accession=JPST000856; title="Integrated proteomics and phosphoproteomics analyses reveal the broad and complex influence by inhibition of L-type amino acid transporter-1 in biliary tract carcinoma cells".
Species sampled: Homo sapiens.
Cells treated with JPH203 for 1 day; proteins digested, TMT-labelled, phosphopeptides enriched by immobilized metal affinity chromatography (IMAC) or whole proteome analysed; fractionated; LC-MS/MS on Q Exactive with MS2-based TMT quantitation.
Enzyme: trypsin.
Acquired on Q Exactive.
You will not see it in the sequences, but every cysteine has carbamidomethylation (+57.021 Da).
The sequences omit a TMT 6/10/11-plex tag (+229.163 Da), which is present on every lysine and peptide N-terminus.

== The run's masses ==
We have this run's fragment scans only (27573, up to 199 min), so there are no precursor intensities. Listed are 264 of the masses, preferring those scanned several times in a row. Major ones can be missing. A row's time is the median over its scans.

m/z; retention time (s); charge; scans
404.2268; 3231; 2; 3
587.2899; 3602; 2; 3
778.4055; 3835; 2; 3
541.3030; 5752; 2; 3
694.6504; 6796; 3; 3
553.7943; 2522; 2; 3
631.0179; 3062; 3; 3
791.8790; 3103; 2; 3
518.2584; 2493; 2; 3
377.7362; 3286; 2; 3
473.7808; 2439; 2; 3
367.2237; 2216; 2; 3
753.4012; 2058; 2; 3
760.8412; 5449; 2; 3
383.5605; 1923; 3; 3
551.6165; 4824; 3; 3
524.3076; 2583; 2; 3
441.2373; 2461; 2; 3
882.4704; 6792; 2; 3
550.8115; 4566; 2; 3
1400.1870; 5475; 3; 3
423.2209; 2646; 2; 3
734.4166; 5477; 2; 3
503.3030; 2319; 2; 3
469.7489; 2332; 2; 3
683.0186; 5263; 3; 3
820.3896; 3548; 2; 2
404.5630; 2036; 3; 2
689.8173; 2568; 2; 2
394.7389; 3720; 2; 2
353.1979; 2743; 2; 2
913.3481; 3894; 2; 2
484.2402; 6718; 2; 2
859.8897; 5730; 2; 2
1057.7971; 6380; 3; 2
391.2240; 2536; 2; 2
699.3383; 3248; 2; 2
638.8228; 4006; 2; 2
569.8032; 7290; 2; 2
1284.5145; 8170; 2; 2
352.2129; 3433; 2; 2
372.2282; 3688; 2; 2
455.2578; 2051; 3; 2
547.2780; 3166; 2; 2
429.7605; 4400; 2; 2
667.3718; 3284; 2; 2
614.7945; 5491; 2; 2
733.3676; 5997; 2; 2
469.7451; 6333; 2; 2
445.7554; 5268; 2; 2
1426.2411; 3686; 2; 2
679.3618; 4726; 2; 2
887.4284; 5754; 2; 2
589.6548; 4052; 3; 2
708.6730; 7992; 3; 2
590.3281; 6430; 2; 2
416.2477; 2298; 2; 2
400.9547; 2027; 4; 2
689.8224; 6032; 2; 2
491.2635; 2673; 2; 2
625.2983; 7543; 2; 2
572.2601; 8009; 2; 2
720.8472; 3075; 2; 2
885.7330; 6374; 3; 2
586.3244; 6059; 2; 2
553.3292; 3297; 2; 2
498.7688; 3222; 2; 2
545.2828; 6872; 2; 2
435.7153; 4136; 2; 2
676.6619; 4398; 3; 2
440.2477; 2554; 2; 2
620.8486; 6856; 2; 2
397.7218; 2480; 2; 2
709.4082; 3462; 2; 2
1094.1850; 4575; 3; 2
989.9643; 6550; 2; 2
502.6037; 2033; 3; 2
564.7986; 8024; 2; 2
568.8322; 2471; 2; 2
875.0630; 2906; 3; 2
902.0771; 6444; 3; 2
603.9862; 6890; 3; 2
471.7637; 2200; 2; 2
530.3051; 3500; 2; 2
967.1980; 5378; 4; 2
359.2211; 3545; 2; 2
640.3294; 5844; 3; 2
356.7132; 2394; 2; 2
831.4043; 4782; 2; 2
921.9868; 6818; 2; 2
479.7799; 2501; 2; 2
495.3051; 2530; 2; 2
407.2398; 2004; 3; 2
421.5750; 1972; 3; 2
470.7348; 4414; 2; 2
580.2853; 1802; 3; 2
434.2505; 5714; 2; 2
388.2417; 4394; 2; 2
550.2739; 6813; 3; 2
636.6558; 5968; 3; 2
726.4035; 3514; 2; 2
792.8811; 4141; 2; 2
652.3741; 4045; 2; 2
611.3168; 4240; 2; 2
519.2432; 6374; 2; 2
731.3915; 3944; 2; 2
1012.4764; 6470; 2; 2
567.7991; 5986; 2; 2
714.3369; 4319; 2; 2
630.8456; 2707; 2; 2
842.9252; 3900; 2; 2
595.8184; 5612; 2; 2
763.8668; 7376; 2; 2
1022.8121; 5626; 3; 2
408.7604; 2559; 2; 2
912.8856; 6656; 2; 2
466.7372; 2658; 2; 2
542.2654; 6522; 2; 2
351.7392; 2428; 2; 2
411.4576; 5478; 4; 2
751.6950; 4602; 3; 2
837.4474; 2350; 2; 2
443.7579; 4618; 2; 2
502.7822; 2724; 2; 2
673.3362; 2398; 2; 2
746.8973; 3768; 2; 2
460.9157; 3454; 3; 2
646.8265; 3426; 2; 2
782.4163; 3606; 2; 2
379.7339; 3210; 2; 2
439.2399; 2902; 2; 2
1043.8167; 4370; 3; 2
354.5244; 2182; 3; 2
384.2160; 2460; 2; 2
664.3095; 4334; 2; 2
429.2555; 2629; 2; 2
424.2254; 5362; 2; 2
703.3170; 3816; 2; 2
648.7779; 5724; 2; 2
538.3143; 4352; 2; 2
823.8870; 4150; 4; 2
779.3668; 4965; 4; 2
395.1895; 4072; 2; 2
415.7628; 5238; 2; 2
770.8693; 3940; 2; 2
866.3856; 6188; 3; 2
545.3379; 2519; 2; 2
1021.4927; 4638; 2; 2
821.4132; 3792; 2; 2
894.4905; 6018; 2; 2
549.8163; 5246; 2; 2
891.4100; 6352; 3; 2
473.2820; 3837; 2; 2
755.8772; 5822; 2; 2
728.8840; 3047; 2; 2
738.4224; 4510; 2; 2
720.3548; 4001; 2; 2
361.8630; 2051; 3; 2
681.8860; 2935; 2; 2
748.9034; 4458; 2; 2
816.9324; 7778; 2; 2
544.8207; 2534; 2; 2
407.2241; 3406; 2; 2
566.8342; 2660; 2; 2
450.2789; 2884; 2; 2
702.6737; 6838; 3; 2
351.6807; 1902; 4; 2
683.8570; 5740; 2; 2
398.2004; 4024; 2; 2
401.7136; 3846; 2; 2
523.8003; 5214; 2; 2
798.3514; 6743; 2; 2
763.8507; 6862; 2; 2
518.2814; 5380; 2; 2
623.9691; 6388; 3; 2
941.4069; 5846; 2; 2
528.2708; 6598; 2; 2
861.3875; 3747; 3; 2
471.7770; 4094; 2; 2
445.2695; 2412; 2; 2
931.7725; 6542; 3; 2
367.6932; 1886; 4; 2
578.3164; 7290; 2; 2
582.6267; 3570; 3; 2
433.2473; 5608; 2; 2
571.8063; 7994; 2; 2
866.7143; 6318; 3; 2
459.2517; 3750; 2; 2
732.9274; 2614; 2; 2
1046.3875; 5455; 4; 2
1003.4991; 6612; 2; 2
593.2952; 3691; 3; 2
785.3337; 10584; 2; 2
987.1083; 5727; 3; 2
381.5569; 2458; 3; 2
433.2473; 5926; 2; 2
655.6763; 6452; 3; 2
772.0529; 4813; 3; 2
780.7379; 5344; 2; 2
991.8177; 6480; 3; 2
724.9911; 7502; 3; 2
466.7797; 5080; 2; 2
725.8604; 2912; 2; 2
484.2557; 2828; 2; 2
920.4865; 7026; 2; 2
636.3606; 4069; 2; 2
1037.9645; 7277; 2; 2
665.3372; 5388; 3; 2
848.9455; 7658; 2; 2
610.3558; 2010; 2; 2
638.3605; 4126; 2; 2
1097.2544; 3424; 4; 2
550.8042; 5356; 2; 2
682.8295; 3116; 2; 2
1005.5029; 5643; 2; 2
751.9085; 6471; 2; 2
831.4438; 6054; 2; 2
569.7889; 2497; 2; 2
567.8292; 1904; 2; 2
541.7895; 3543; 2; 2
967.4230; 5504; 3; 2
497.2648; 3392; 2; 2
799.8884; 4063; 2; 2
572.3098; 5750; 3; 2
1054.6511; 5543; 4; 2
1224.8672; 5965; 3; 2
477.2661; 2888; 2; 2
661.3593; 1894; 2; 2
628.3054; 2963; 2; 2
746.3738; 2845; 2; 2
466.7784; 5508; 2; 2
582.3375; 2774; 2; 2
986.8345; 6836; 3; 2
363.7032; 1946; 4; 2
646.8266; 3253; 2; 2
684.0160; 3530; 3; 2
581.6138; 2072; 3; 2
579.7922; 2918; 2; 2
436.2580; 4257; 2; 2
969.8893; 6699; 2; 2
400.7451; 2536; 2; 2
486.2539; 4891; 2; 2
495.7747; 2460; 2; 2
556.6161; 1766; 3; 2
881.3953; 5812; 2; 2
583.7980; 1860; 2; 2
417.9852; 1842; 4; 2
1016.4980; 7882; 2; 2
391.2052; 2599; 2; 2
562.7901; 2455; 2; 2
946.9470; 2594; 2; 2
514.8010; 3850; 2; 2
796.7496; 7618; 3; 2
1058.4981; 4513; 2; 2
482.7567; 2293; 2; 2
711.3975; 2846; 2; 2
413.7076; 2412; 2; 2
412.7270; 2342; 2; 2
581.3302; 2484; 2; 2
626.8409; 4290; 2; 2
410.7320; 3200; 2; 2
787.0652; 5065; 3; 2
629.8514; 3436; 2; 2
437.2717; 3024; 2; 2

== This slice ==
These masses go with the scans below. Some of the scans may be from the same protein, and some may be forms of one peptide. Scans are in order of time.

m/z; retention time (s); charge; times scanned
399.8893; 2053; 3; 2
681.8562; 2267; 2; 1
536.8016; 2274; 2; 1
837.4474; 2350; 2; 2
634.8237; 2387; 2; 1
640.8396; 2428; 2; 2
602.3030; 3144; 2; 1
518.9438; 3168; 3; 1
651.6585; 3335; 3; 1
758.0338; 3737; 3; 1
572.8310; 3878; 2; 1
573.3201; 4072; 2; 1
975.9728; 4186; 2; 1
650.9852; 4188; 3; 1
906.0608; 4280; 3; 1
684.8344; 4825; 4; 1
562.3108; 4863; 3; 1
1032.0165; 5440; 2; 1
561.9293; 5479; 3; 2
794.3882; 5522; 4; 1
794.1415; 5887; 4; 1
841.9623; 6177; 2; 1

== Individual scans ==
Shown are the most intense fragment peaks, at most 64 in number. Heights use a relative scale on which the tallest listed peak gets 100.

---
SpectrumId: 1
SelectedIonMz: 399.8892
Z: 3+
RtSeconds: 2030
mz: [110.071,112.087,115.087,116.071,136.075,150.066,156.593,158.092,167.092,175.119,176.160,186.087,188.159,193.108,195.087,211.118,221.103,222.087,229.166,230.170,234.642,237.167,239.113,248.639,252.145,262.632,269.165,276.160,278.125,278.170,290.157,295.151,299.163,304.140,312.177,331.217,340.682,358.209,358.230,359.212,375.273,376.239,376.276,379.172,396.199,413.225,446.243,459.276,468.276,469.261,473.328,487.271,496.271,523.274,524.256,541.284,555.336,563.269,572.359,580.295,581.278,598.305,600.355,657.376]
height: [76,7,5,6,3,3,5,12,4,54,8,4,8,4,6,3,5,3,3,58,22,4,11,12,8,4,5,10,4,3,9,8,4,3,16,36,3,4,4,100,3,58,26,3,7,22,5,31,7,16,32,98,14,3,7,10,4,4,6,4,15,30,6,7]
Ions assigned: 175.12 (y1+ +R); 312.18 (y2+ +H); 156.59 (y2++); 413.23 (y3+ +T); 541.28 (y4+ +Q); 598.31 (y5+ +G); 359.21 (b1+ +E); 487.27 (b2+ +Q); 600.36 (b3+ +I); 657.38 (b4+ +G); 158.09 (y1-NH3+); 295.15 (y2-NH3+); 396.20 (y3-NH3+); 523.27 (y4-H2O+); 524.26 (y4-NH3+); 262.63 (y4-NH3++); 580.30 (y5-H2O+); 581.28 (y5-NH3+); 469.26 (b2-H2O+); 331.22 (a1+); 459.28 (a2+); 572.36 (a3+); 186.09 (int(GQ)); 211.12 (int(TH-CO)); 221.10 (int(TH-H2O)); 239.11 (int(TH)); 110.07 (imm. H); 112.09 (imm. R-NH3); 230.17 (cleaved tag)
Peptide matches:
- EQIGQTHR (high)
Protein: Mediator of RNA polymerase II transcription subunit 25 (MED25, Q71SY5)

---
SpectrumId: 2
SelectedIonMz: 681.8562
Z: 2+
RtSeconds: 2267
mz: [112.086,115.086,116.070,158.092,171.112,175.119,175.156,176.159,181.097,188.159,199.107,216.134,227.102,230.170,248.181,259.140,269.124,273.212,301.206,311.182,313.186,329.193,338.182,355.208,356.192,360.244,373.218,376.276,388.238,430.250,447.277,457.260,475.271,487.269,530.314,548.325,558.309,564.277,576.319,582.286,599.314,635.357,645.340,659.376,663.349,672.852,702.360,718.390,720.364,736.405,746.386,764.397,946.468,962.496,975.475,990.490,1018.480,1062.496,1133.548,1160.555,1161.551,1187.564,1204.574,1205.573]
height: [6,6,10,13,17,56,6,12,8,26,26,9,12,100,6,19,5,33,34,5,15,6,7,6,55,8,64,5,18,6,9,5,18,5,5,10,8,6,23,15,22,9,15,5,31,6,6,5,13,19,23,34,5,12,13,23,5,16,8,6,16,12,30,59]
Ions assigned: 175.12 (y1+ +R); 373.22 (y3+ +PT); 599.31 (y5+ +PE); 975.48 (y9+); 1062.50 (y10+ +S); 301.21 (b1+ +A); 388.24 (b2+ +S); 475.27 (b3+ +S); 576.32 (b4+ +T); 663.35 (b5+ +S); 764.40 (b6+ +T); 990.49 (b8+ +PE); 158.09 (y1-NH3+); 259.14 (y2-NH3+); 355.21 (y3-H2O+); 356.19 (y3-NH3+); 582.29 (y5-NH3+); 457.26 (b3-H2O+); 558.31 (b4-H2O+); 645.34 (b5-H2O+); 746.39 (b6-H2O+); 273.21 (a1+); 360.24 (a2+); 447.28 (a3+); 548.33 (a4+); 635.36 (a5+); 736.41 (a6+); 962.50 (a8+); 672.85 (prec-H2O++); 171.11 (int(TP-CO)); 181.10 (int(TP-H2O)); 199.11 (int(TP)); 227.10 (int(PE)); 112.09 (imm. R-NH3); 230.17 (cleaved tag)
Peptide matches:
- ASSTSTPEPTR (high)
Protein: Protein enabled homolog (ENAH, Q8N8S7)

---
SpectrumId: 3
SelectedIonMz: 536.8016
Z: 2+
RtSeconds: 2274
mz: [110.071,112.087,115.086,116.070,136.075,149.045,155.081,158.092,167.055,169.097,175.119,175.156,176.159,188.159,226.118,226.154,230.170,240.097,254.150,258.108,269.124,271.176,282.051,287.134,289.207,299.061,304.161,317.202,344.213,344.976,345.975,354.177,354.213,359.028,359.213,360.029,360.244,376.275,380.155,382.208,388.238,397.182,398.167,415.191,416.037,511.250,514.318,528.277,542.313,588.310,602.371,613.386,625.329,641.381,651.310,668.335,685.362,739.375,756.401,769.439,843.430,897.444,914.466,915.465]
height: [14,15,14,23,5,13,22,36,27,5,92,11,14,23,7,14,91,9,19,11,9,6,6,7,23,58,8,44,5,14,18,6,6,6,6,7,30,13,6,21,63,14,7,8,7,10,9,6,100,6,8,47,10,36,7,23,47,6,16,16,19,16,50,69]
Ions assigned: 175.12 (y1+ +R); 304.16 (y2+ +E); 588.31 (y5+ +GVQ); 685.36 (y6+ +P); 756.40 (y7+ +A); 317.20 (b1+ +S); 388.24 (b2+ +A); 542.31 (b4+ +PG); 641.38 (b5+ +V); 769.44 (b6+ +Q); 158.09 (y1-NH3+); 287.13 (y2-NH3+); 415.19 (y3-NH3+); 668.34 (y6-NH3+); 739.38 (y7-NH3+); 289.21 (a1+); 360.24 (a2+); 514.32 (a4+); 613.39 (a5+); 155.08 (int(PG)); 169.10 (int(AP)); 226.12 (int(APG)); 240.10 (int(QE-H2O)); 254.15 (int(PGV)); 258.11 (int(QE)); 382.21 (int(PGVQ)); 511.25 (int(PGVQE)); 112.09 (imm. R-NH3); 230.17 (cleaved tag)
Peptide matches:
- SAPGVQER (high)
Protein: Suppressor of tumorigenicity 14 protein (ST14, Q9Y5Y6)

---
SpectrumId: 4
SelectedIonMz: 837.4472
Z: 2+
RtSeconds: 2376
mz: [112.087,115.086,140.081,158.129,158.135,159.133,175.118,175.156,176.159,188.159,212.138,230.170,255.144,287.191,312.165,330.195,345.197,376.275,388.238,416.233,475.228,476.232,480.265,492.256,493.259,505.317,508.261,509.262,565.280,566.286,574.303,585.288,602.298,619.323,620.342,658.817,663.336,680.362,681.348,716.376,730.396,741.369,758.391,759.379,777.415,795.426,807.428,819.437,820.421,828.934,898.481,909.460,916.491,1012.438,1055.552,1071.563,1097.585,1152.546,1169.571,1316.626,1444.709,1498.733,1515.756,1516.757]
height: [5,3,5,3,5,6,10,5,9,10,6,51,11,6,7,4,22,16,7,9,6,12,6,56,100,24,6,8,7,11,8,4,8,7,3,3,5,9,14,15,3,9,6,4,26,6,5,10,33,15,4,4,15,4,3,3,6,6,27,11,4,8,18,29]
Ions assigned: 376.28 (y1+ +K); 505.32 (y2+ +E); 620.34 (y3+ +N[Deamidated]); 819.44 (y5+ +AQ); 916.49 (y6+ +P); 287.19 (b1+ +G); 416.23 (b2+ +E); 602.30 (b4+ +GE); 758.39 (b5+ +R); 1169.57 (b9+); 585.29 (b9++); 730.40 (y4-H2O+); 898.48 (y6-H2O+); 741.37 (b5-NH3+); 909.46 (b7-NH3+); 1152.55 (b9-NH3+); 388.24 (a2+); 574.30 (a4+); 828.93 (prec-NH3++); 112.09 (imm. R-NH3); 230.17 (cleaved tag)
Peptide matches:
- GEGERPAQN[Deamidated]EK (high)
Protein: Heterogeneous nuclear ribonucleoprotein M (HNRNPM, P52272)

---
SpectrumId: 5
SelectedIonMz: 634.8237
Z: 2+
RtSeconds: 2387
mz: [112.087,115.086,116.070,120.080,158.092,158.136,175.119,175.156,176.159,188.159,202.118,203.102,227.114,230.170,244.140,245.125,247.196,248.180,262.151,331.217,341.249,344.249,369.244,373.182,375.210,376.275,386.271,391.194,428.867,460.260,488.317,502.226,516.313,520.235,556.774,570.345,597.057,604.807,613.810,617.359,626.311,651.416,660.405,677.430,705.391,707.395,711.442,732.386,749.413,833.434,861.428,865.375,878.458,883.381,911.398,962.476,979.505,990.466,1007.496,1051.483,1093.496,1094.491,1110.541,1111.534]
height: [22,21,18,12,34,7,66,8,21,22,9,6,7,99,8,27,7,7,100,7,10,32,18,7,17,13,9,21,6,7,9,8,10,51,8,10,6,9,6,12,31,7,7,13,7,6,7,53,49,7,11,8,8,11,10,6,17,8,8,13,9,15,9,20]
Ions assigned: 175.12 (y1+ +R); 262.15 (y2+ +S); 391.19 (y3+ +E); 520.24 (y4+ +E); 883.38 (y7+ +FTD); 386.27 (b1+ +R); 749.41 (b4+ +FTD); 375.21 (b4++); 878.46 (b5+ +E); 1007.50 (b6+ +E); 158.09 (y1-NH3+); 244.14 (y2-H2O+); 245.13 (y2-NH3+); 373.18 (y3-H2O+); 502.23 (y4-H2O+); 865.38 (y7-H2O+); 516.31 (b2-NH3+); 617.36 (b3-NH3+); 732.39 (b4-NH3+); 861.43 (b5-NH3+); 990.47 (b6-NH3+); 979.51 (a6+); 626.31 (prec-NH3++); 112.09 (imm. R-NH3); 120.08 (imm. F); 230.17 (cleaved tag)
Peptide matches:
- RFTDEESR (high)
Protein: Bcl-2-associated transcription factor 1 (BCLAF1, Q9NYF8)

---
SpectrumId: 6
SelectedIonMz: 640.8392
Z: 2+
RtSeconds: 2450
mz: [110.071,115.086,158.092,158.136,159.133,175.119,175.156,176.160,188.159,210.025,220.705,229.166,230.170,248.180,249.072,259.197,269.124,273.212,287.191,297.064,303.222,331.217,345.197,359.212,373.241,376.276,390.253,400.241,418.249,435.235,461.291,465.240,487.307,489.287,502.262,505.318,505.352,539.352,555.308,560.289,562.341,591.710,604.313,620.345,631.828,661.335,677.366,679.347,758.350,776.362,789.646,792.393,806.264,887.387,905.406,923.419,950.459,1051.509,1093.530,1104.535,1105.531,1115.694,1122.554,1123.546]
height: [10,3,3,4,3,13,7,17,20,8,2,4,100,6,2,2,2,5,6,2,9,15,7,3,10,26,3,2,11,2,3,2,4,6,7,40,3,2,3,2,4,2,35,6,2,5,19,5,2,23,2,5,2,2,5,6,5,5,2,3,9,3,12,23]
Ions assigned: 376.28 (y1+ +K); 505.32 (y2+ +E); 620.35 (y3+ +N[Deamidated]); 677.37 (y4+ +G); 792.39 (y5+ +D); 950.46 (y7+ +SA); 331.22 (b1+ +T); 418.25 (b2+ +S); 489.29 (b3+ +A); 604.31 (b4+ +D); 661.34 (b5+ +G); 776.36 (b6+ +N[Deamidated]); 905.41 (b7+ +E); 487.31 (y2-H2O+); 400.24 (b2-H2O+); 758.35 (b6-H2O+); 887.39 (b7-H2O+); 303.22 (a1+); 390.25 (a2+); 461.29 (a3+); 230.17 (cleaved tag)
Peptide matches:
- TSADGN[Deamidated]EK (high)
Protein: 14-3-3 protein gamma (YWHAG, P61981)

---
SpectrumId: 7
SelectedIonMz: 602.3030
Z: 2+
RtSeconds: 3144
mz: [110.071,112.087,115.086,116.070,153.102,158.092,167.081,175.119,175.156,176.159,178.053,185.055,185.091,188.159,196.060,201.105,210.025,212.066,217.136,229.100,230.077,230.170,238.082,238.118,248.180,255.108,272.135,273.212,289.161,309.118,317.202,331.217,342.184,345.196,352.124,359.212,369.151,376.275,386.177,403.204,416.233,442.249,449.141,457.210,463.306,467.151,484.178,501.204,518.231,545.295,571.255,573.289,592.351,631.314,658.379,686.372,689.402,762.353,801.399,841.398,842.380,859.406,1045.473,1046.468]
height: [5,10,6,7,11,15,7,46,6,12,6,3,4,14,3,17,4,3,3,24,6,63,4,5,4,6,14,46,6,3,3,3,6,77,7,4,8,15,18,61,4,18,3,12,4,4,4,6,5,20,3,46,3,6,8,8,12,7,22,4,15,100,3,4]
Ions assigned: 175.12 (y1+ +R); 289.16 (y2+ +N); 403.20 (y3+ +N); 518.23 (y4+ +D); 631.31 (y5+ +I); 762.35 (y6+ +M); 859.41 (y7+ +P); 345.20 (b1+ +D); 442.25 (b2+ +P); 573.29 (b3+ +M); 686.37 (b4+ +I); 801.40 (b5+ +D); 158.09 (y1-NH3+); 272.14 (y2-NH3+); 386.18 (y3-NH3+); 501.20 (y4-NH3+); 841.40 (y7-H2O+); 842.38 (y7-NH3+); 317.20 (a1+); 545.30 (a3+); 658.38 (a4+); 201.11 (int(PM-CO)); 229.10 (int(PM)); 230.08 (int(DN)); 342.18 (int(PMI)); 457.21 (int(PMID)); 571.26 (int(PMIDN)); 112.09 (imm. R-NH3); 230.17 (cleaved tag)
Peptide matches:
- DPMIDNNR (high)
Protein: Protein arginine N-methyltransferase 5 (PRMT5, O14744)

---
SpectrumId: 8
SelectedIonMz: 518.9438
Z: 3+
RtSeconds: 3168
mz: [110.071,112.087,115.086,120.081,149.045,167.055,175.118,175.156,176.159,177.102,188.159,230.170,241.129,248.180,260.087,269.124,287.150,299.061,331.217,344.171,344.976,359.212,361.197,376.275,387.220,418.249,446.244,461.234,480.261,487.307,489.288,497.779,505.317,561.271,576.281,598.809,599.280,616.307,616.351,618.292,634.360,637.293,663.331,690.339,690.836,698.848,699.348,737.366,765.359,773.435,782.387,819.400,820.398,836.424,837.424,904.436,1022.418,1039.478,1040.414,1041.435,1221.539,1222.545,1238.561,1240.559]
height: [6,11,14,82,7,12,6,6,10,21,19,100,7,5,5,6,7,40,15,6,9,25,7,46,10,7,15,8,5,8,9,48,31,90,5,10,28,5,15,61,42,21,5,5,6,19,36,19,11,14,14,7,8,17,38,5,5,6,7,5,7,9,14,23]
Ions assigned: 376.28 (y1+ +K); 505.32 (y2+ +E); 634.36 (y3+ +E); 497.78 (y6++ +GFR); 598.81 (y8++ +SD); 359.21 (b1+ +E); 446.24 (b2+ +S); 561.27 (b3+ +D); 618.29 (b4+ +G); 765.36 (b5+ +F); 461.23 (b6++ +R); 487.31 (y2-H2O+); 616.35 (y3-H2O+); 773.44 (y4-NH3+); 387.22 (y4-NH3++); 904.44 (b6-NH3+); 331.22 (a1+); 418.25 (a2+); 737.37 (a5+); 260.09 (int(SDG)); 361.20 (int(GFR)); 112.09 (imm. R-NH3); 120.08 (imm. F); 230.17 (cleaved tag)
Peptide matches:
- ESDGFREEK (high)
Protein: Bcl-2-associated transcription factor 1 (BCLAF1, Q9NYF8)

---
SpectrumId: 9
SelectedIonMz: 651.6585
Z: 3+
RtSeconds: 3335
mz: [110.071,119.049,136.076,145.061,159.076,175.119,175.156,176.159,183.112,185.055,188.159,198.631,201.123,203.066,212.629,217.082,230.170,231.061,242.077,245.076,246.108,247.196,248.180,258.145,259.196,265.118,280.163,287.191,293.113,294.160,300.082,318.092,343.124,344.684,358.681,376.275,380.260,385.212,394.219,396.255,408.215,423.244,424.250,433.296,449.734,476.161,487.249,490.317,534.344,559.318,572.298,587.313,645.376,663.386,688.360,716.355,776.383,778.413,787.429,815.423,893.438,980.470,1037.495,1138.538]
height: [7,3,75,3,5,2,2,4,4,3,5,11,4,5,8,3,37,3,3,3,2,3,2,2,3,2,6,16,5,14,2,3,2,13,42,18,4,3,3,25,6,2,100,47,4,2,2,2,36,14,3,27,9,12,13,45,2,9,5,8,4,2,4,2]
Ions assigned: 376.28 (y1+ +K); 433.30 (y2+ +G); 534.34 (y3+ +T); 663.39 (y4+ +E); 778.41 (y5+ +D); 893.44 (y6+ +D); 980.47 (y7+ +S); 1037.50 (y8+ +G); 1138.54 (y9+ +T); 287.19 (b1+ +G); 424.25 (b2+ +H); 212.63 (b2++); 587.31 (b3+ +Y); 294.16 (b3++); 716.36 (b4+ +E); 358.68 (b4++); 815.42 (b5+ +V); 408.22 (b5++); 487.25 (b7++ +TG); 645.38 (y4-H2O+); 449.73 (b6-H2O++); 259.20 (a1+); 396.26 (a2+); 559.32 (a3+); 688.36 (a4+); 787.43 (a5+); 145.06 (int(GS)); 159.08 (int(TG)); 183.11 (int(VT-H2O)); 185.06 (int(SD-H2O)); 201.12 (int(VT)); 203.07 (int(SD)); 217.08 (int(DE-CO)); 231.06 (int(DD)); 245.08 (int(DE)); 246.11 (int(TGS)); 258.15 (int(VTG)); 265.12 (int(YE-CO)); 293.11 (int(YE)); 300.08 (int(SDD-H2O)); 318.09 (int(SDD)); 110.07 (imm. H); 136.08 (imm. Y); 230.17 (cleaved tag)
Peptide matches:
- GHYEVTGSDDETGK (high)
Protein: Neuroblast differentiation-associated protein AHNAK (AHNAK, Q09666)

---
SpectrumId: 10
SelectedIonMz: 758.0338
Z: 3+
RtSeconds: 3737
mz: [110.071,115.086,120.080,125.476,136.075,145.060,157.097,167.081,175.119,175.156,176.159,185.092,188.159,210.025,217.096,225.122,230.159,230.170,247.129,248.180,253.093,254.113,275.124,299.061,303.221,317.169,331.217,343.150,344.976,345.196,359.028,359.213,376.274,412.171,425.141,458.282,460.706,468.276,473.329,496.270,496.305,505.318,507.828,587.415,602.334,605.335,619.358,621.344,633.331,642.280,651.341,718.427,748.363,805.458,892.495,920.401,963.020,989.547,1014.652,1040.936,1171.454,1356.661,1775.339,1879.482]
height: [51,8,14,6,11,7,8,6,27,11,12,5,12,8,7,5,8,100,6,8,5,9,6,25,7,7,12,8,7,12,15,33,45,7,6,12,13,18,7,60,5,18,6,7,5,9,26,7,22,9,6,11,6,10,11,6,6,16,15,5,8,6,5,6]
Ions assigned: none made
Peptide matches: unassigned

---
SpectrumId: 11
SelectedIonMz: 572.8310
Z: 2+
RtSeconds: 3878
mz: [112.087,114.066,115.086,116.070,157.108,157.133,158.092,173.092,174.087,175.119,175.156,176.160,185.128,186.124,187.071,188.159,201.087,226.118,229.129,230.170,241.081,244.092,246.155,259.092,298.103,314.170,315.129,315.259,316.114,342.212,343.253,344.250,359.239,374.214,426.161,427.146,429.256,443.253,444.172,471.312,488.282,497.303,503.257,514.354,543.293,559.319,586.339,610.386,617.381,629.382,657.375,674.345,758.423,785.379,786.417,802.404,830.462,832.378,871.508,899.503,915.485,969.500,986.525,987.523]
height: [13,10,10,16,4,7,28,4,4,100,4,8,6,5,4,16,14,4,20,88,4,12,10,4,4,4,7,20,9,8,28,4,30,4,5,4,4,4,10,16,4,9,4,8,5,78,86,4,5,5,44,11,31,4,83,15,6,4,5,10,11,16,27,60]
Ions assigned: 175.12 (y1+ +R); 246.16 (y2+ +A); 359.24 (y3+ +I); 488.28 (y4+ +E); 559.32 (y5+ +A); 674.35 (y6+ +D); 802.40 (y7+ +Q); 343.25 (b1+ +L); 471.31 (b2+ +Q); 586.34 (b3+ +D); 657.38 (b4+ +A); 786.42 (b5+ +E); 899.50 (b6+ +I); 157.11 (y1-H2O+); 158.09 (y1-NH3+); 229.13 (y2-NH3+); 342.21 (y3-NH3+); 785.38 (y7-NH3+); 315.26 (a1+); 629.38 (a4+); 758.42 (a5+); 871.51 (a6+); 157.13 (int(IA-CO)); 173.09 (int(AE-CO)); 185.13 (int(IA)); 187.07 (int(DA)); 201.09 (int(AE)); 244.09 (int(QD)); 298.10 (int(DAE-H2O)); 314.17 (int(AEI)); 315.13 (int(QDA)); 316.11 (int(DAE)); 444.17 (int(QDAE)); 112.09 (imm. R-NH3); 230.17 (cleaved tag)
Peptide matches:
- LQDAEIAR (high)
Protein: Protein S100-A6 (S100A6, P06703)

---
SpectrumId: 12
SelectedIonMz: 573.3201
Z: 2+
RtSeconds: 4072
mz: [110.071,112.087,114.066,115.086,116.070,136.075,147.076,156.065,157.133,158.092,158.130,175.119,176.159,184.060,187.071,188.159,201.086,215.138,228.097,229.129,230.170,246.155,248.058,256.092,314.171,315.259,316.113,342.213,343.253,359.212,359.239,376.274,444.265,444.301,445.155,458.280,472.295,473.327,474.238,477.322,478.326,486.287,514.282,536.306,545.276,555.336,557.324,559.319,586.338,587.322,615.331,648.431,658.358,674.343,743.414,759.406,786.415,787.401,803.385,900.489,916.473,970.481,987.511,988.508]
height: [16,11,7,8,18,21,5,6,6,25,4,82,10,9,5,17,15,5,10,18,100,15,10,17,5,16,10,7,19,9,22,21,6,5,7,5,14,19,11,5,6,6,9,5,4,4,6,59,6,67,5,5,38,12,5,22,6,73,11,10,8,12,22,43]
Compared with scan 11, the neutral mass is about 0.98 Da heavier. Shared peaks include scan 11's b1+, y1+, y2+, y3+, y5+ and y6+. Moved by the same mass: scan 11's b2+ to 472.30, b3+ to 587.32, b4+ to 658.36, b5+ to 787.40, b6+ to 900.49.
Ions assigned: 175.12 (y1+ +R); 246.16 (y2+ +A); 359.24 (y3+ +I); 559.32 (y5+ +AE); 674.34 (y6+ +D); 803.39 (y7+ +Q[Deamidated]); 343.25 (b1+ +L); 472.30 (b2+ +Q[Deamidated]); 587.32 (b3+ +D); 658.36 (b4+ +A); 787.40 (b5+ +E); 900.49 (b6+ +I); 158.09 (y1-NH3+); 229.13 (y2-NH3+); 342.21 (y3-NH3+); 315.26 (a1+); 444.30 (a2+); 759.41 (a5+); 187.07 (int(DA)); 201.09 (int(AE)); 314.17 (int(AEI)); 316.11 (int(Q[Deamidated]DA)); 445.16 (int(Q[Deamidated]DAE)); 112.09 (imm. R-NH3); 230.17 (cleaved tag)
Peptide matches:
- LQ[Deamidated]DAEIAR (high)
Protein: Protein S100-A6 (S100A6, P06703)

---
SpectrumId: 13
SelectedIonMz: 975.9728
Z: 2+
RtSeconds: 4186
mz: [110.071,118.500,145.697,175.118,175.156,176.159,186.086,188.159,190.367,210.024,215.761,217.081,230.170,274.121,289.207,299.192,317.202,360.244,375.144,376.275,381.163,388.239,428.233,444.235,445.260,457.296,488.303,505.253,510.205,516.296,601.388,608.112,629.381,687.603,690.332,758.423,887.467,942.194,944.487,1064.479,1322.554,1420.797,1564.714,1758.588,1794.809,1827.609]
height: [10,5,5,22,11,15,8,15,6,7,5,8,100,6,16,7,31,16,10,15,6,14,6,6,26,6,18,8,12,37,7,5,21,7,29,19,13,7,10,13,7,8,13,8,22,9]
Ions assigned: 175.12 (y1+ +R); 505.25 (y4+ +LCG); 690.33 (y6+ +GQ); 1064.48 (y10+); 1322.55 (y12+ +EE); 317.20 (b1+ +S); 388.24 (b2+ +A); 445.26 (b3+ +G); 516.30 (b4+ +A); 629.38 (b5+ +L); 758.42 (b6+ +E); 887.47 (b7+ +E); 944.49 (b8+ +G); 375.14 (y3-NH3+); 289.21 (a1+); 360.24 (a2+); 488.30 (a4+); 601.39 (a5+); 186.09 (int(GQ)); 217.08 (int(SE)); 274.12 (int(LC)); 230.17 (cleaved tag)
Peptide matches:
- SAGALEEGTSEGQLCGR (high)
Protein: Armadillo repeat-containing protein 10 (ARMC10, Q8N2F6)

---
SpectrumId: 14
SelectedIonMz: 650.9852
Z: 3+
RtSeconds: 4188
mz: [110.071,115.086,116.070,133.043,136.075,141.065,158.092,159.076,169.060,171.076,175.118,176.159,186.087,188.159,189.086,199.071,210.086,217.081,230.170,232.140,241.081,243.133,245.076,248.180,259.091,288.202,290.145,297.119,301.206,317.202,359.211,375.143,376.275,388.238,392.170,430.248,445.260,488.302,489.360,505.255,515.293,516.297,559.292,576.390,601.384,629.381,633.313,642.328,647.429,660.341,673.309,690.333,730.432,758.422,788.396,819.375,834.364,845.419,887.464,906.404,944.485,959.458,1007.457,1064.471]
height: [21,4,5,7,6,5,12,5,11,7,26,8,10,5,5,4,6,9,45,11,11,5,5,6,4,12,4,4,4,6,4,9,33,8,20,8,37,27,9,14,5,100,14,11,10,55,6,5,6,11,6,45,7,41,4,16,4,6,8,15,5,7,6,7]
Same neutral mass as scan 13, at another charge and at about the same time. Shared peaks include scan 13's b5+, b6+, b7+, b8+, y1+, y4+, y6+ and y10+.
Ions assigned: 175.12 (y1+ +R); 232.14 (y2+ +G); 392.17 (y3+ +C); 505.26 (y4+ +L); 633.31 (y5+ +Q); 690.33 (y6+ +G); 819.38 (y7+ +E); 906.40 (y8+ +S); 1007.46 (y9+ +T); 1064.47 (y10+ +G); 317.20 (b1+ +S); 388.24 (b2+ +A); 445.26 (b3+ +G); 516.30 (b4+ +A); 629.38 (b5+ +L); 758.42 (b6+ +E); 887.46 (b7+ +E); 944.49 (b8+ +G); 158.09 (y1-NH3+); 375.14 (y3-NH3+); 673.31 (y6-NH3+); 488.30 (a4+); 601.38 (a5+); 730.43 (a6+); 141.07 (int(GT-H2O)); 159.08 (int(GT)); 171.08 (int(TS-H2O)); 186.09 (int(GQ)); 189.09 (int(TS)); 199.07 (int(SE-H2O)); 217.08 (int(SE)); 241.08 (int(EE-H2O)); 243.13 (int(LE)); 259.09 (int(EE)); 133.04 (imm. C(cam)); 230.17 (cleaved tag)
Peptide matches:
- SAGALEEGTSEGQLCGR (high)
Protein: Armadillo repeat-containing protein 10 (ARMC10, Q8N2F6)

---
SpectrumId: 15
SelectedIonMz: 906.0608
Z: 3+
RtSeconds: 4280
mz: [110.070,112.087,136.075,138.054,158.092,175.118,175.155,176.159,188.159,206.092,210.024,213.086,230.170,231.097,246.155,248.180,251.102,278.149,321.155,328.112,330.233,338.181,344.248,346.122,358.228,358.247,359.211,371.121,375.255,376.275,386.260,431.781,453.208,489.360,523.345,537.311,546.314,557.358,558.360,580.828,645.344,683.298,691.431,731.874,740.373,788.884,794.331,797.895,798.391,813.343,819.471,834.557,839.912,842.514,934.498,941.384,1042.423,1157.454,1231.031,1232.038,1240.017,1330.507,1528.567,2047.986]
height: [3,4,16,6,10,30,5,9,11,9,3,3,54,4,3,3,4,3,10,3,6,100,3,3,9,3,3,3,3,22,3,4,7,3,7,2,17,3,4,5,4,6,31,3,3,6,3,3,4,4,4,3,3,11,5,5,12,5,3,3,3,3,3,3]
Ions assigned: 175.12 (y1+ +R); 338.18 (y2+ +Y); 453.21 (y3+ +D); 683.30 (y5+ +TE); 941.38 (y7+ +EE); 1042.42 (y8+ +T); 1157.45 (y9+ +D); 358.23 (b1+ +Q); 358.25 (b2++ +K); 431.78 (b3++ +F); 546.31 (b5++ +ND); 158.09 (y1-NH3+); 321.16 (y2-NH3+); 794.33 (y6-H2O+); 537.31 (b5-H2O++); 580.83 (b6-H3PO4++); 645.34 (b7-H3PO4++); 788.88 (b10-H3PO4++); 330.23 (a1+); 834.56 (a3+); 213.09 (int(TE-H2O)); 231.10 (int(TE)); 328.11 (int(DTE-H2O)); 346.12 (int(DTE)); 112.09 (imm. R-NH3); 136.08 (imm. Y); 230.17 (cleaved tag)
Peptide matches:
- QKFNDS[Phospho]EGDDTEETEDYR (high)
Protein: Bcl-2-associated transcription factor 1 (BCLAF1, Q9NYF8)

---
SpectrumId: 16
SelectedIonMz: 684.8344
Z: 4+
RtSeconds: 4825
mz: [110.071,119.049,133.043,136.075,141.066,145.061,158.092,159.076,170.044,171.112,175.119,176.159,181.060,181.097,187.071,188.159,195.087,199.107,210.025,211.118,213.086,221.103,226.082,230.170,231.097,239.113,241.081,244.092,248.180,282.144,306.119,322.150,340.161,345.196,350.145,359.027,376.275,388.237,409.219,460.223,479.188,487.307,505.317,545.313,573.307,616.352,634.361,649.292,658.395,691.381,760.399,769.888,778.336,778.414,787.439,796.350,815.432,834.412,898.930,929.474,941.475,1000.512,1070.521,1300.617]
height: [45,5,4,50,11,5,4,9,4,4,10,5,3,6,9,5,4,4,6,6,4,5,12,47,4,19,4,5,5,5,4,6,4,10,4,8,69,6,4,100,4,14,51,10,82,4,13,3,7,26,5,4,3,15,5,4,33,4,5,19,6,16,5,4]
Ions assigned: 376.28 (y1+ +K); 505.32 (y2+ +E); 634.36 (y3+ +E); 691.38 (y4+ +G); 778.41 (y5+ +S); 941.48 (y6+ +Y); 1070.52 (y7+ +E); 1300.62 (y9+ +TE); 345.20 (b1+ +D); 460.22 (b2+ +D); 573.31 (b3+ +I); 815.43 (b5+ +IE); 929.47 (b6+ +N); 1000.51 (b7+ +A); 487.31 (y2-H2O+); 616.35 (y3-H2O+); 760.40 (y5-H2O+); 545.31 (a3+); 787.44 (a5+); 145.06 (int(SG)); 159.08 (int(GE-CO)); 171.11 (int(PT-CO)); 181.10 (int(PT-H2O)); 187.07 (int(GE)); 199.11 (int(PT)); 211.12 (int(TH-CO)); 213.09 (int(TE-H2O)); 221.10 (int(TH-H2O)); 226.08 (int(EN-H2O)); 231.10 (int(TE)); 239.11 (int(TH)); 244.09 (int(EN)); 322.15 (int(TTH-H2O)); 340.16 (int(TTH)); 110.07 (imm. H); 136.08 (imm. Y); 230.17 (cleaved tag)
Peptide matches:
- DDIIENAPTTHTEEYSGEEK (high)
Protein: Protein arginine N-methyltransferase 5 (PRMT5, O14744)

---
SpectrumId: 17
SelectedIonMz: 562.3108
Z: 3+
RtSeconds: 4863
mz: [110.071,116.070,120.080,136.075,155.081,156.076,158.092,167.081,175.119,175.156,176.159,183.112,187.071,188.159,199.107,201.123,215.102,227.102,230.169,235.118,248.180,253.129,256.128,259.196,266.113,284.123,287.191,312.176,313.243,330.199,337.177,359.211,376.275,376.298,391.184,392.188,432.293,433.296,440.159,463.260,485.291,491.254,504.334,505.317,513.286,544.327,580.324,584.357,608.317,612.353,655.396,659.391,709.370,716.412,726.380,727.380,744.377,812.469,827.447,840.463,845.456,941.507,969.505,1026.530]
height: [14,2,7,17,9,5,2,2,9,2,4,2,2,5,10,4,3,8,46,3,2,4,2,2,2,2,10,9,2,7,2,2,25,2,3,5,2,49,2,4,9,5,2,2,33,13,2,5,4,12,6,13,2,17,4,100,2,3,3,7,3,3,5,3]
Ions assigned: 376.28 (y1+ +K); 433.30 (y2+ +G); 659.39 (y4+ +PE); 330.20 (y4++); 716.41 (y5+ +G); 845.46 (y6+ +E); 287.19 (b1+ +G); 513.29 (b3+ +PE); 612.35 (b4+ +V); 727.38 (b5+ +D); 840.46 (b6+ +I); 969.51 (b7+ +E); 1026.53 (b8+ +G); 544.33 (y3-H2O+); 827.45 (y6-H2O+); 941.51 (y7-NH3+); 709.37 (b5-H2O+); 259.20 (a1+); 485.29 (a3+); 584.36 (a4+); 812.47 (a6+); 155.08 (int(GP)); 187.07 (int(EG)); 199.11 (int(PE-CO)); 215.10 (int(VD)); 227.10 (int(PE)); 266.11 (int(EGP-H2O)); 284.12 (int(EGP)); 230.17 (cleaved tag)
Peptide matches:
- GPEVDIEGPEGK (high)
Protein: Neuroblast differentiation-associated protein AHNAK (AHNAK, Q09666)

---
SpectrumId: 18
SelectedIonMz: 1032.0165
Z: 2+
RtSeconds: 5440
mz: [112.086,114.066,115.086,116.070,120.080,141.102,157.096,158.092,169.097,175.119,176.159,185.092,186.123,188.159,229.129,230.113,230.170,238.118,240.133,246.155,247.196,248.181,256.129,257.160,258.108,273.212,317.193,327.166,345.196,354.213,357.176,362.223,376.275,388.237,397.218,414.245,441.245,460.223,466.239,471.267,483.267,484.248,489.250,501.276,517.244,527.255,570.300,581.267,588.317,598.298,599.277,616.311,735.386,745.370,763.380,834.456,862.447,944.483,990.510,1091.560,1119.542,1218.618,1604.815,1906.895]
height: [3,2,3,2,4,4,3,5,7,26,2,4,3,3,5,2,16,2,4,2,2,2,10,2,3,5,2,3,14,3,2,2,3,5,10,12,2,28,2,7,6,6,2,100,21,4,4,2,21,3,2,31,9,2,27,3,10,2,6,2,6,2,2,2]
Ions assigned: 175.12 (y1+ +R); 246.16 (y2+ +A); 317.19 (y3+ +A); 414.25 (y4+ +P); 501.28 (y5+ +S); 944.48 (y9+); 345.20 (b1+ +D); 460.22 (b2+ +D); 517.24 (b3+ +G); 616.31 (b4+ +V); 763.38 (b5+ +F); 862.45 (b6+ +V); 990.51 (b7+ +Q); 1119.54 (b8+ +E); 1218.62 (b9+ +V); 158.09 (y1-NH3+); 229.13 (y2-NH3+); 397.22 (y4-NH3+); 483.27 (y5-H2O+); 484.25 (y5-NH3+); 599.28 (y6-NH3+); 598.30 (b4-H2O+); 745.37 (b5-H2O+); 489.25 (a3+); 588.32 (a4+); 735.39 (a5+); 834.46 (a6+); 1091.56 (a8+); 141.10 (int(PA-CO)); 157.10 (int(GV)); 169.10 (int(PA)); 185.09 (int(SP)); 230.11 (int(TQ)); 238.12 (int(SPA-H2O)); 240.13 (int(PAA)); 256.13 (int(SPA)); 258.11 (int(QE)); 327.17 (int(SPAA)); 357.18 (int(VQE)); 112.09 (imm. R-NH3); 120.08 (imm. F); 230.17 (cleaved tag)
Peptide matches:
- DDGVFVQEVTQN[Deamidated]SPAAR (high)
Protein: Neuroblast differentiation-associated protein AHNAK (AHNAK, Q09666)

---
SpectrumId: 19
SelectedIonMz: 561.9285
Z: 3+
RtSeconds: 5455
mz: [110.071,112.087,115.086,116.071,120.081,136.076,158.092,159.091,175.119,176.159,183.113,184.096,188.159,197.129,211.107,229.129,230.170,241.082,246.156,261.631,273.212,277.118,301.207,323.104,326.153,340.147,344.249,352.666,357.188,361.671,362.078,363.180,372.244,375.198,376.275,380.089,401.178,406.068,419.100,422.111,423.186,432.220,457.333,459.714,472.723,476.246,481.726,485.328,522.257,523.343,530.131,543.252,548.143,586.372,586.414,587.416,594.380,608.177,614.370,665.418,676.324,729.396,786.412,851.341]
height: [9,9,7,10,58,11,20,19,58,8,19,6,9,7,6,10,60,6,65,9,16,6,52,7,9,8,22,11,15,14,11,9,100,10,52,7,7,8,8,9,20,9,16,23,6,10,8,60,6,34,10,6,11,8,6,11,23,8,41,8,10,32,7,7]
Ions assigned: none made
Peptide matches: not identified

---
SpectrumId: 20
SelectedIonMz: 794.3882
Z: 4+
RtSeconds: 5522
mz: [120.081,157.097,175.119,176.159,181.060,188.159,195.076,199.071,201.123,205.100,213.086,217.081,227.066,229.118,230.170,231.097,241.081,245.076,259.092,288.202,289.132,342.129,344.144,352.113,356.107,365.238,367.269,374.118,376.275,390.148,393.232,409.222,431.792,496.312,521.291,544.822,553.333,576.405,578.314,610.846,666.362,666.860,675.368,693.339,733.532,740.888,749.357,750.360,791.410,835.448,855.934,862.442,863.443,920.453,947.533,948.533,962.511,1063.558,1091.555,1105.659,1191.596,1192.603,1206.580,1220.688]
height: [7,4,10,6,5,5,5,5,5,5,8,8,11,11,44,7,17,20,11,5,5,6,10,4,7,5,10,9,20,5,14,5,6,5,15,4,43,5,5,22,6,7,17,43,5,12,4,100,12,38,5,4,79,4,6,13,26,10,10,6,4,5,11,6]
Ions assigned: 376.28 (y1+ +K); 733.53 (y2+ +K); 367.27 (y2++); 431.79 (y3++ +E); 496.31 (y4++ +E); 1105.66 (y5+ +N); 553.33 (y5++); 1220.69 (y6+ +N[Deamidated]); 610.85 (y6++); 675.37 (y7++ +E); 740.89 (y8++ +M); 791.41 (y9++ +T); 855.93 (y10++ +E); 920.45 (y11++ +E); 393.23 (b1+ +Y); 521.29 (b2+ +Q); 578.31 (b3+ +G); 693.34 (b4+ +D); 750.36 (b5+ +G); 863.44 (b6+ +I); 962.51 (b7+ +V); 1091.56 (b8+ +E); 1206.58 (b9+ +D); 544.82 (y5-NH3++); 666.36 (y7-H2O++); 666.86 (y7-NH3++); 365.24 (a1+); 835.45 (a6+); 1063.56 (a8+); 201.12 (int(VE-CO)); 213.09 (int(ET-H2O)); 217.08 (int(ED-CO)); 227.07 (int(ED-H2O)); 229.12 (int(VE)); 231.10 (int(ET)); 241.08 (int(EE-H2O)); 245.08 (int(ED)); 259.09 (int(EE)); 344.14 (int(VED)); 356.11 (int(EDE-H2O)); 374.12 (int(EDE)); 230.17 (cleaved tag)
Peptide matches:
- YQGDGIVEDEEETMEN[Deamidated]NEEKK (high)
Protein: Bcl-2-associated transcription factor 1 (BCLAF1, Q9NYF8)

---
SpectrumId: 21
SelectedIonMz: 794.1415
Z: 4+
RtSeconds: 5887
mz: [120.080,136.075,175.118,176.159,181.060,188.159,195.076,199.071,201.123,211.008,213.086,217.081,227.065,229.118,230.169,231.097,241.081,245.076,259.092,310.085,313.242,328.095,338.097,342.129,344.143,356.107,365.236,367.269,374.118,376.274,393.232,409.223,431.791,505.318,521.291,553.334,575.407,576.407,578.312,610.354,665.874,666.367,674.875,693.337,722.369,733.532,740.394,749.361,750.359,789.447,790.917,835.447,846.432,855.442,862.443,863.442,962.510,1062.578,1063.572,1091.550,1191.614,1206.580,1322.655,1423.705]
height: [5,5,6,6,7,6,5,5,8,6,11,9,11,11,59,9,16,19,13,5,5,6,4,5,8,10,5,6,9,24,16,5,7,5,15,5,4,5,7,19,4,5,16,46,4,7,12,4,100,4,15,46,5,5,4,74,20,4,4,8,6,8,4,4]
Compared with scan 20, this peptide measures about 0.99 Da lighter. Recurring here: scan 20's b7+, b8+, b9+, y1+, y2+, y2++, y3++ and y5++. Shifted by that mass, divided by the ion's charge: that scan's y6++ to 610.35, y7++ to 674.88, y8++ to 740.39, y9++ to 790.92, y10++ to 855.44.
Ions assigned: 376.27 (y1+ +K); 733.53 (y2+ +K); 367.27 (y2++); 431.79 (y3++ +E); 553.33 (y5++ +NE); 610.35 (y6++ +N); 674.88 (y7++ +E); 740.39 (y8++ +M); 790.92 (y9++ +T); 855.44 (y10++ +E); 393.23 (b1+ +Y); 521.29 (b2+ +Q); 578.31 (b3+ +G); 693.34 (b4+ +D); 750.36 (b5+ +G); 863.44 (b6+ +I); 962.51 (b7+ +V); 1091.55 (b8+ +E); 1206.58 (b9+ +D); 665.87 (y7-H2O++); 666.37 (y7-NH3++); 365.24 (a1+); 722.37 (a5+); 835.45 (a6+); 201.12 (int(VE-CO)); 213.09 (int(ET-H2O)); 217.08 (int(ED-CO)); 227.07 (int(ED-H2O)); 229.12 (int(VE)); 231.10 (int(ET)); 241.08 (int(EE-H2O)); 245.08 (int(ED)); 259.09 (int(EE)); 344.14 (int(VED)); 356.11 (int(EDE-H2O)); 374.12 (int(EDE)); 136.08 (imm. Y); 230.17 (cleaved tag)
Peptide matches:
- YQGDGIVEDEEETMENNEEKK (high)
Protein: Bcl-2-associated transcription factor 1 (BCLAF1, Q9NYF8)

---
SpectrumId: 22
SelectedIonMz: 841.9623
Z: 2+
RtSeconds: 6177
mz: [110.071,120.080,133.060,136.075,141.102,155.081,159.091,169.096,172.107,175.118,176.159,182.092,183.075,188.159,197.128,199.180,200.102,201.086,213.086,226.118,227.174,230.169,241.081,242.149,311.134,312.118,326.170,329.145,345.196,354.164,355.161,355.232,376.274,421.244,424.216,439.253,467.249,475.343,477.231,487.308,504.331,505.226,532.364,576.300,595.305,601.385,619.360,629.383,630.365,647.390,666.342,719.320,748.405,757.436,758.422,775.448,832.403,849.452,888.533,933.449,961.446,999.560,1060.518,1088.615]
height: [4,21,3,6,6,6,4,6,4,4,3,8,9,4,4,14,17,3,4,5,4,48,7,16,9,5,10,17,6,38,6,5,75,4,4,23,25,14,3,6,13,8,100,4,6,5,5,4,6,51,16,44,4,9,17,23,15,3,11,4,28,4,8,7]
Ions assigned: none made
Peptide matches: not identified

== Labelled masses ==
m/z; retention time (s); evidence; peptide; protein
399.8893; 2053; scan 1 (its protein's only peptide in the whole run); EQIGQTHR; MED25 (rests on one peptide)
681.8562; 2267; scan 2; ASSTSTPEPTR; ENAH
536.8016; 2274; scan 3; SAPGVQER; ST14
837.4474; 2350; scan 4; GEGERPAQN[Deamidated]EK; HNRNPM
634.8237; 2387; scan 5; RFTDEESR; BCLAF1
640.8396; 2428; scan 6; TSADGN[Deamidated]EK; YWHAG
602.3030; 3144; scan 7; DPMIDNNR; PRMT5
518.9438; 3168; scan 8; ESDGFREEK; BCLAF1
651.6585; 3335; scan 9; GHYEVTGSDDETGK; AHNAK
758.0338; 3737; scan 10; no label; -
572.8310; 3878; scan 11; LQDAEIAR; S100A6
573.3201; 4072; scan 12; LQ[Deamidated]DAEIAR; S100A6
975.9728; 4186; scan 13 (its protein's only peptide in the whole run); SAGALEEGTSEGQLCGR; ARMC10 (rests on one peptide)
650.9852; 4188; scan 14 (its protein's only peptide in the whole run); SAGALEEGTSEGQLCGR; ARMC10 (rests on one peptide)
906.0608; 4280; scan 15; QKFNDS[Phospho]EGDDTEETEDYR; BCLAF1
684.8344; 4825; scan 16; DDIIENAPTTHTEEYSGEEK; PRMT5
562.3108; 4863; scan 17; GPEVDIEGPEGK; AHNAK
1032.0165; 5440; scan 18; DDGVFVQEVTQN[Deamidated]SPAAR; AHNAK
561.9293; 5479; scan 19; no label; -
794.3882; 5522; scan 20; YQGDGIVEDEEETMEN[Deamidated]NEEKK; BCLAF1
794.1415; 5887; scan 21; YQGDGIVEDEEETMENNEEKK; BCLAF1
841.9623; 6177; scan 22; no label; -

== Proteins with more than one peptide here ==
- Scans 5, 8, 15, 20 and 21: 4 peptides of Bcl-2-associated transcription factor 1 (BCLAF1, Q9NYF8). These scans cover residues 339-346, 392-409, 449-457 and 892-912 of its 920 residues.
- Scans 7 and 16: 2 peptides of Protein arginine N-methyltransferase 5 (PRMT5, O14744). These scans cover residues 165-184 and 527-534 of its 637 residues.
- Scans 9, 17 and 18: 3 peptides of Neuroblast differentiation-associated protein AHNAK (AHNAK, Q09666). These scans cover residues 29-45, 4490-4501 and 5834-5847 of its 5890 residues.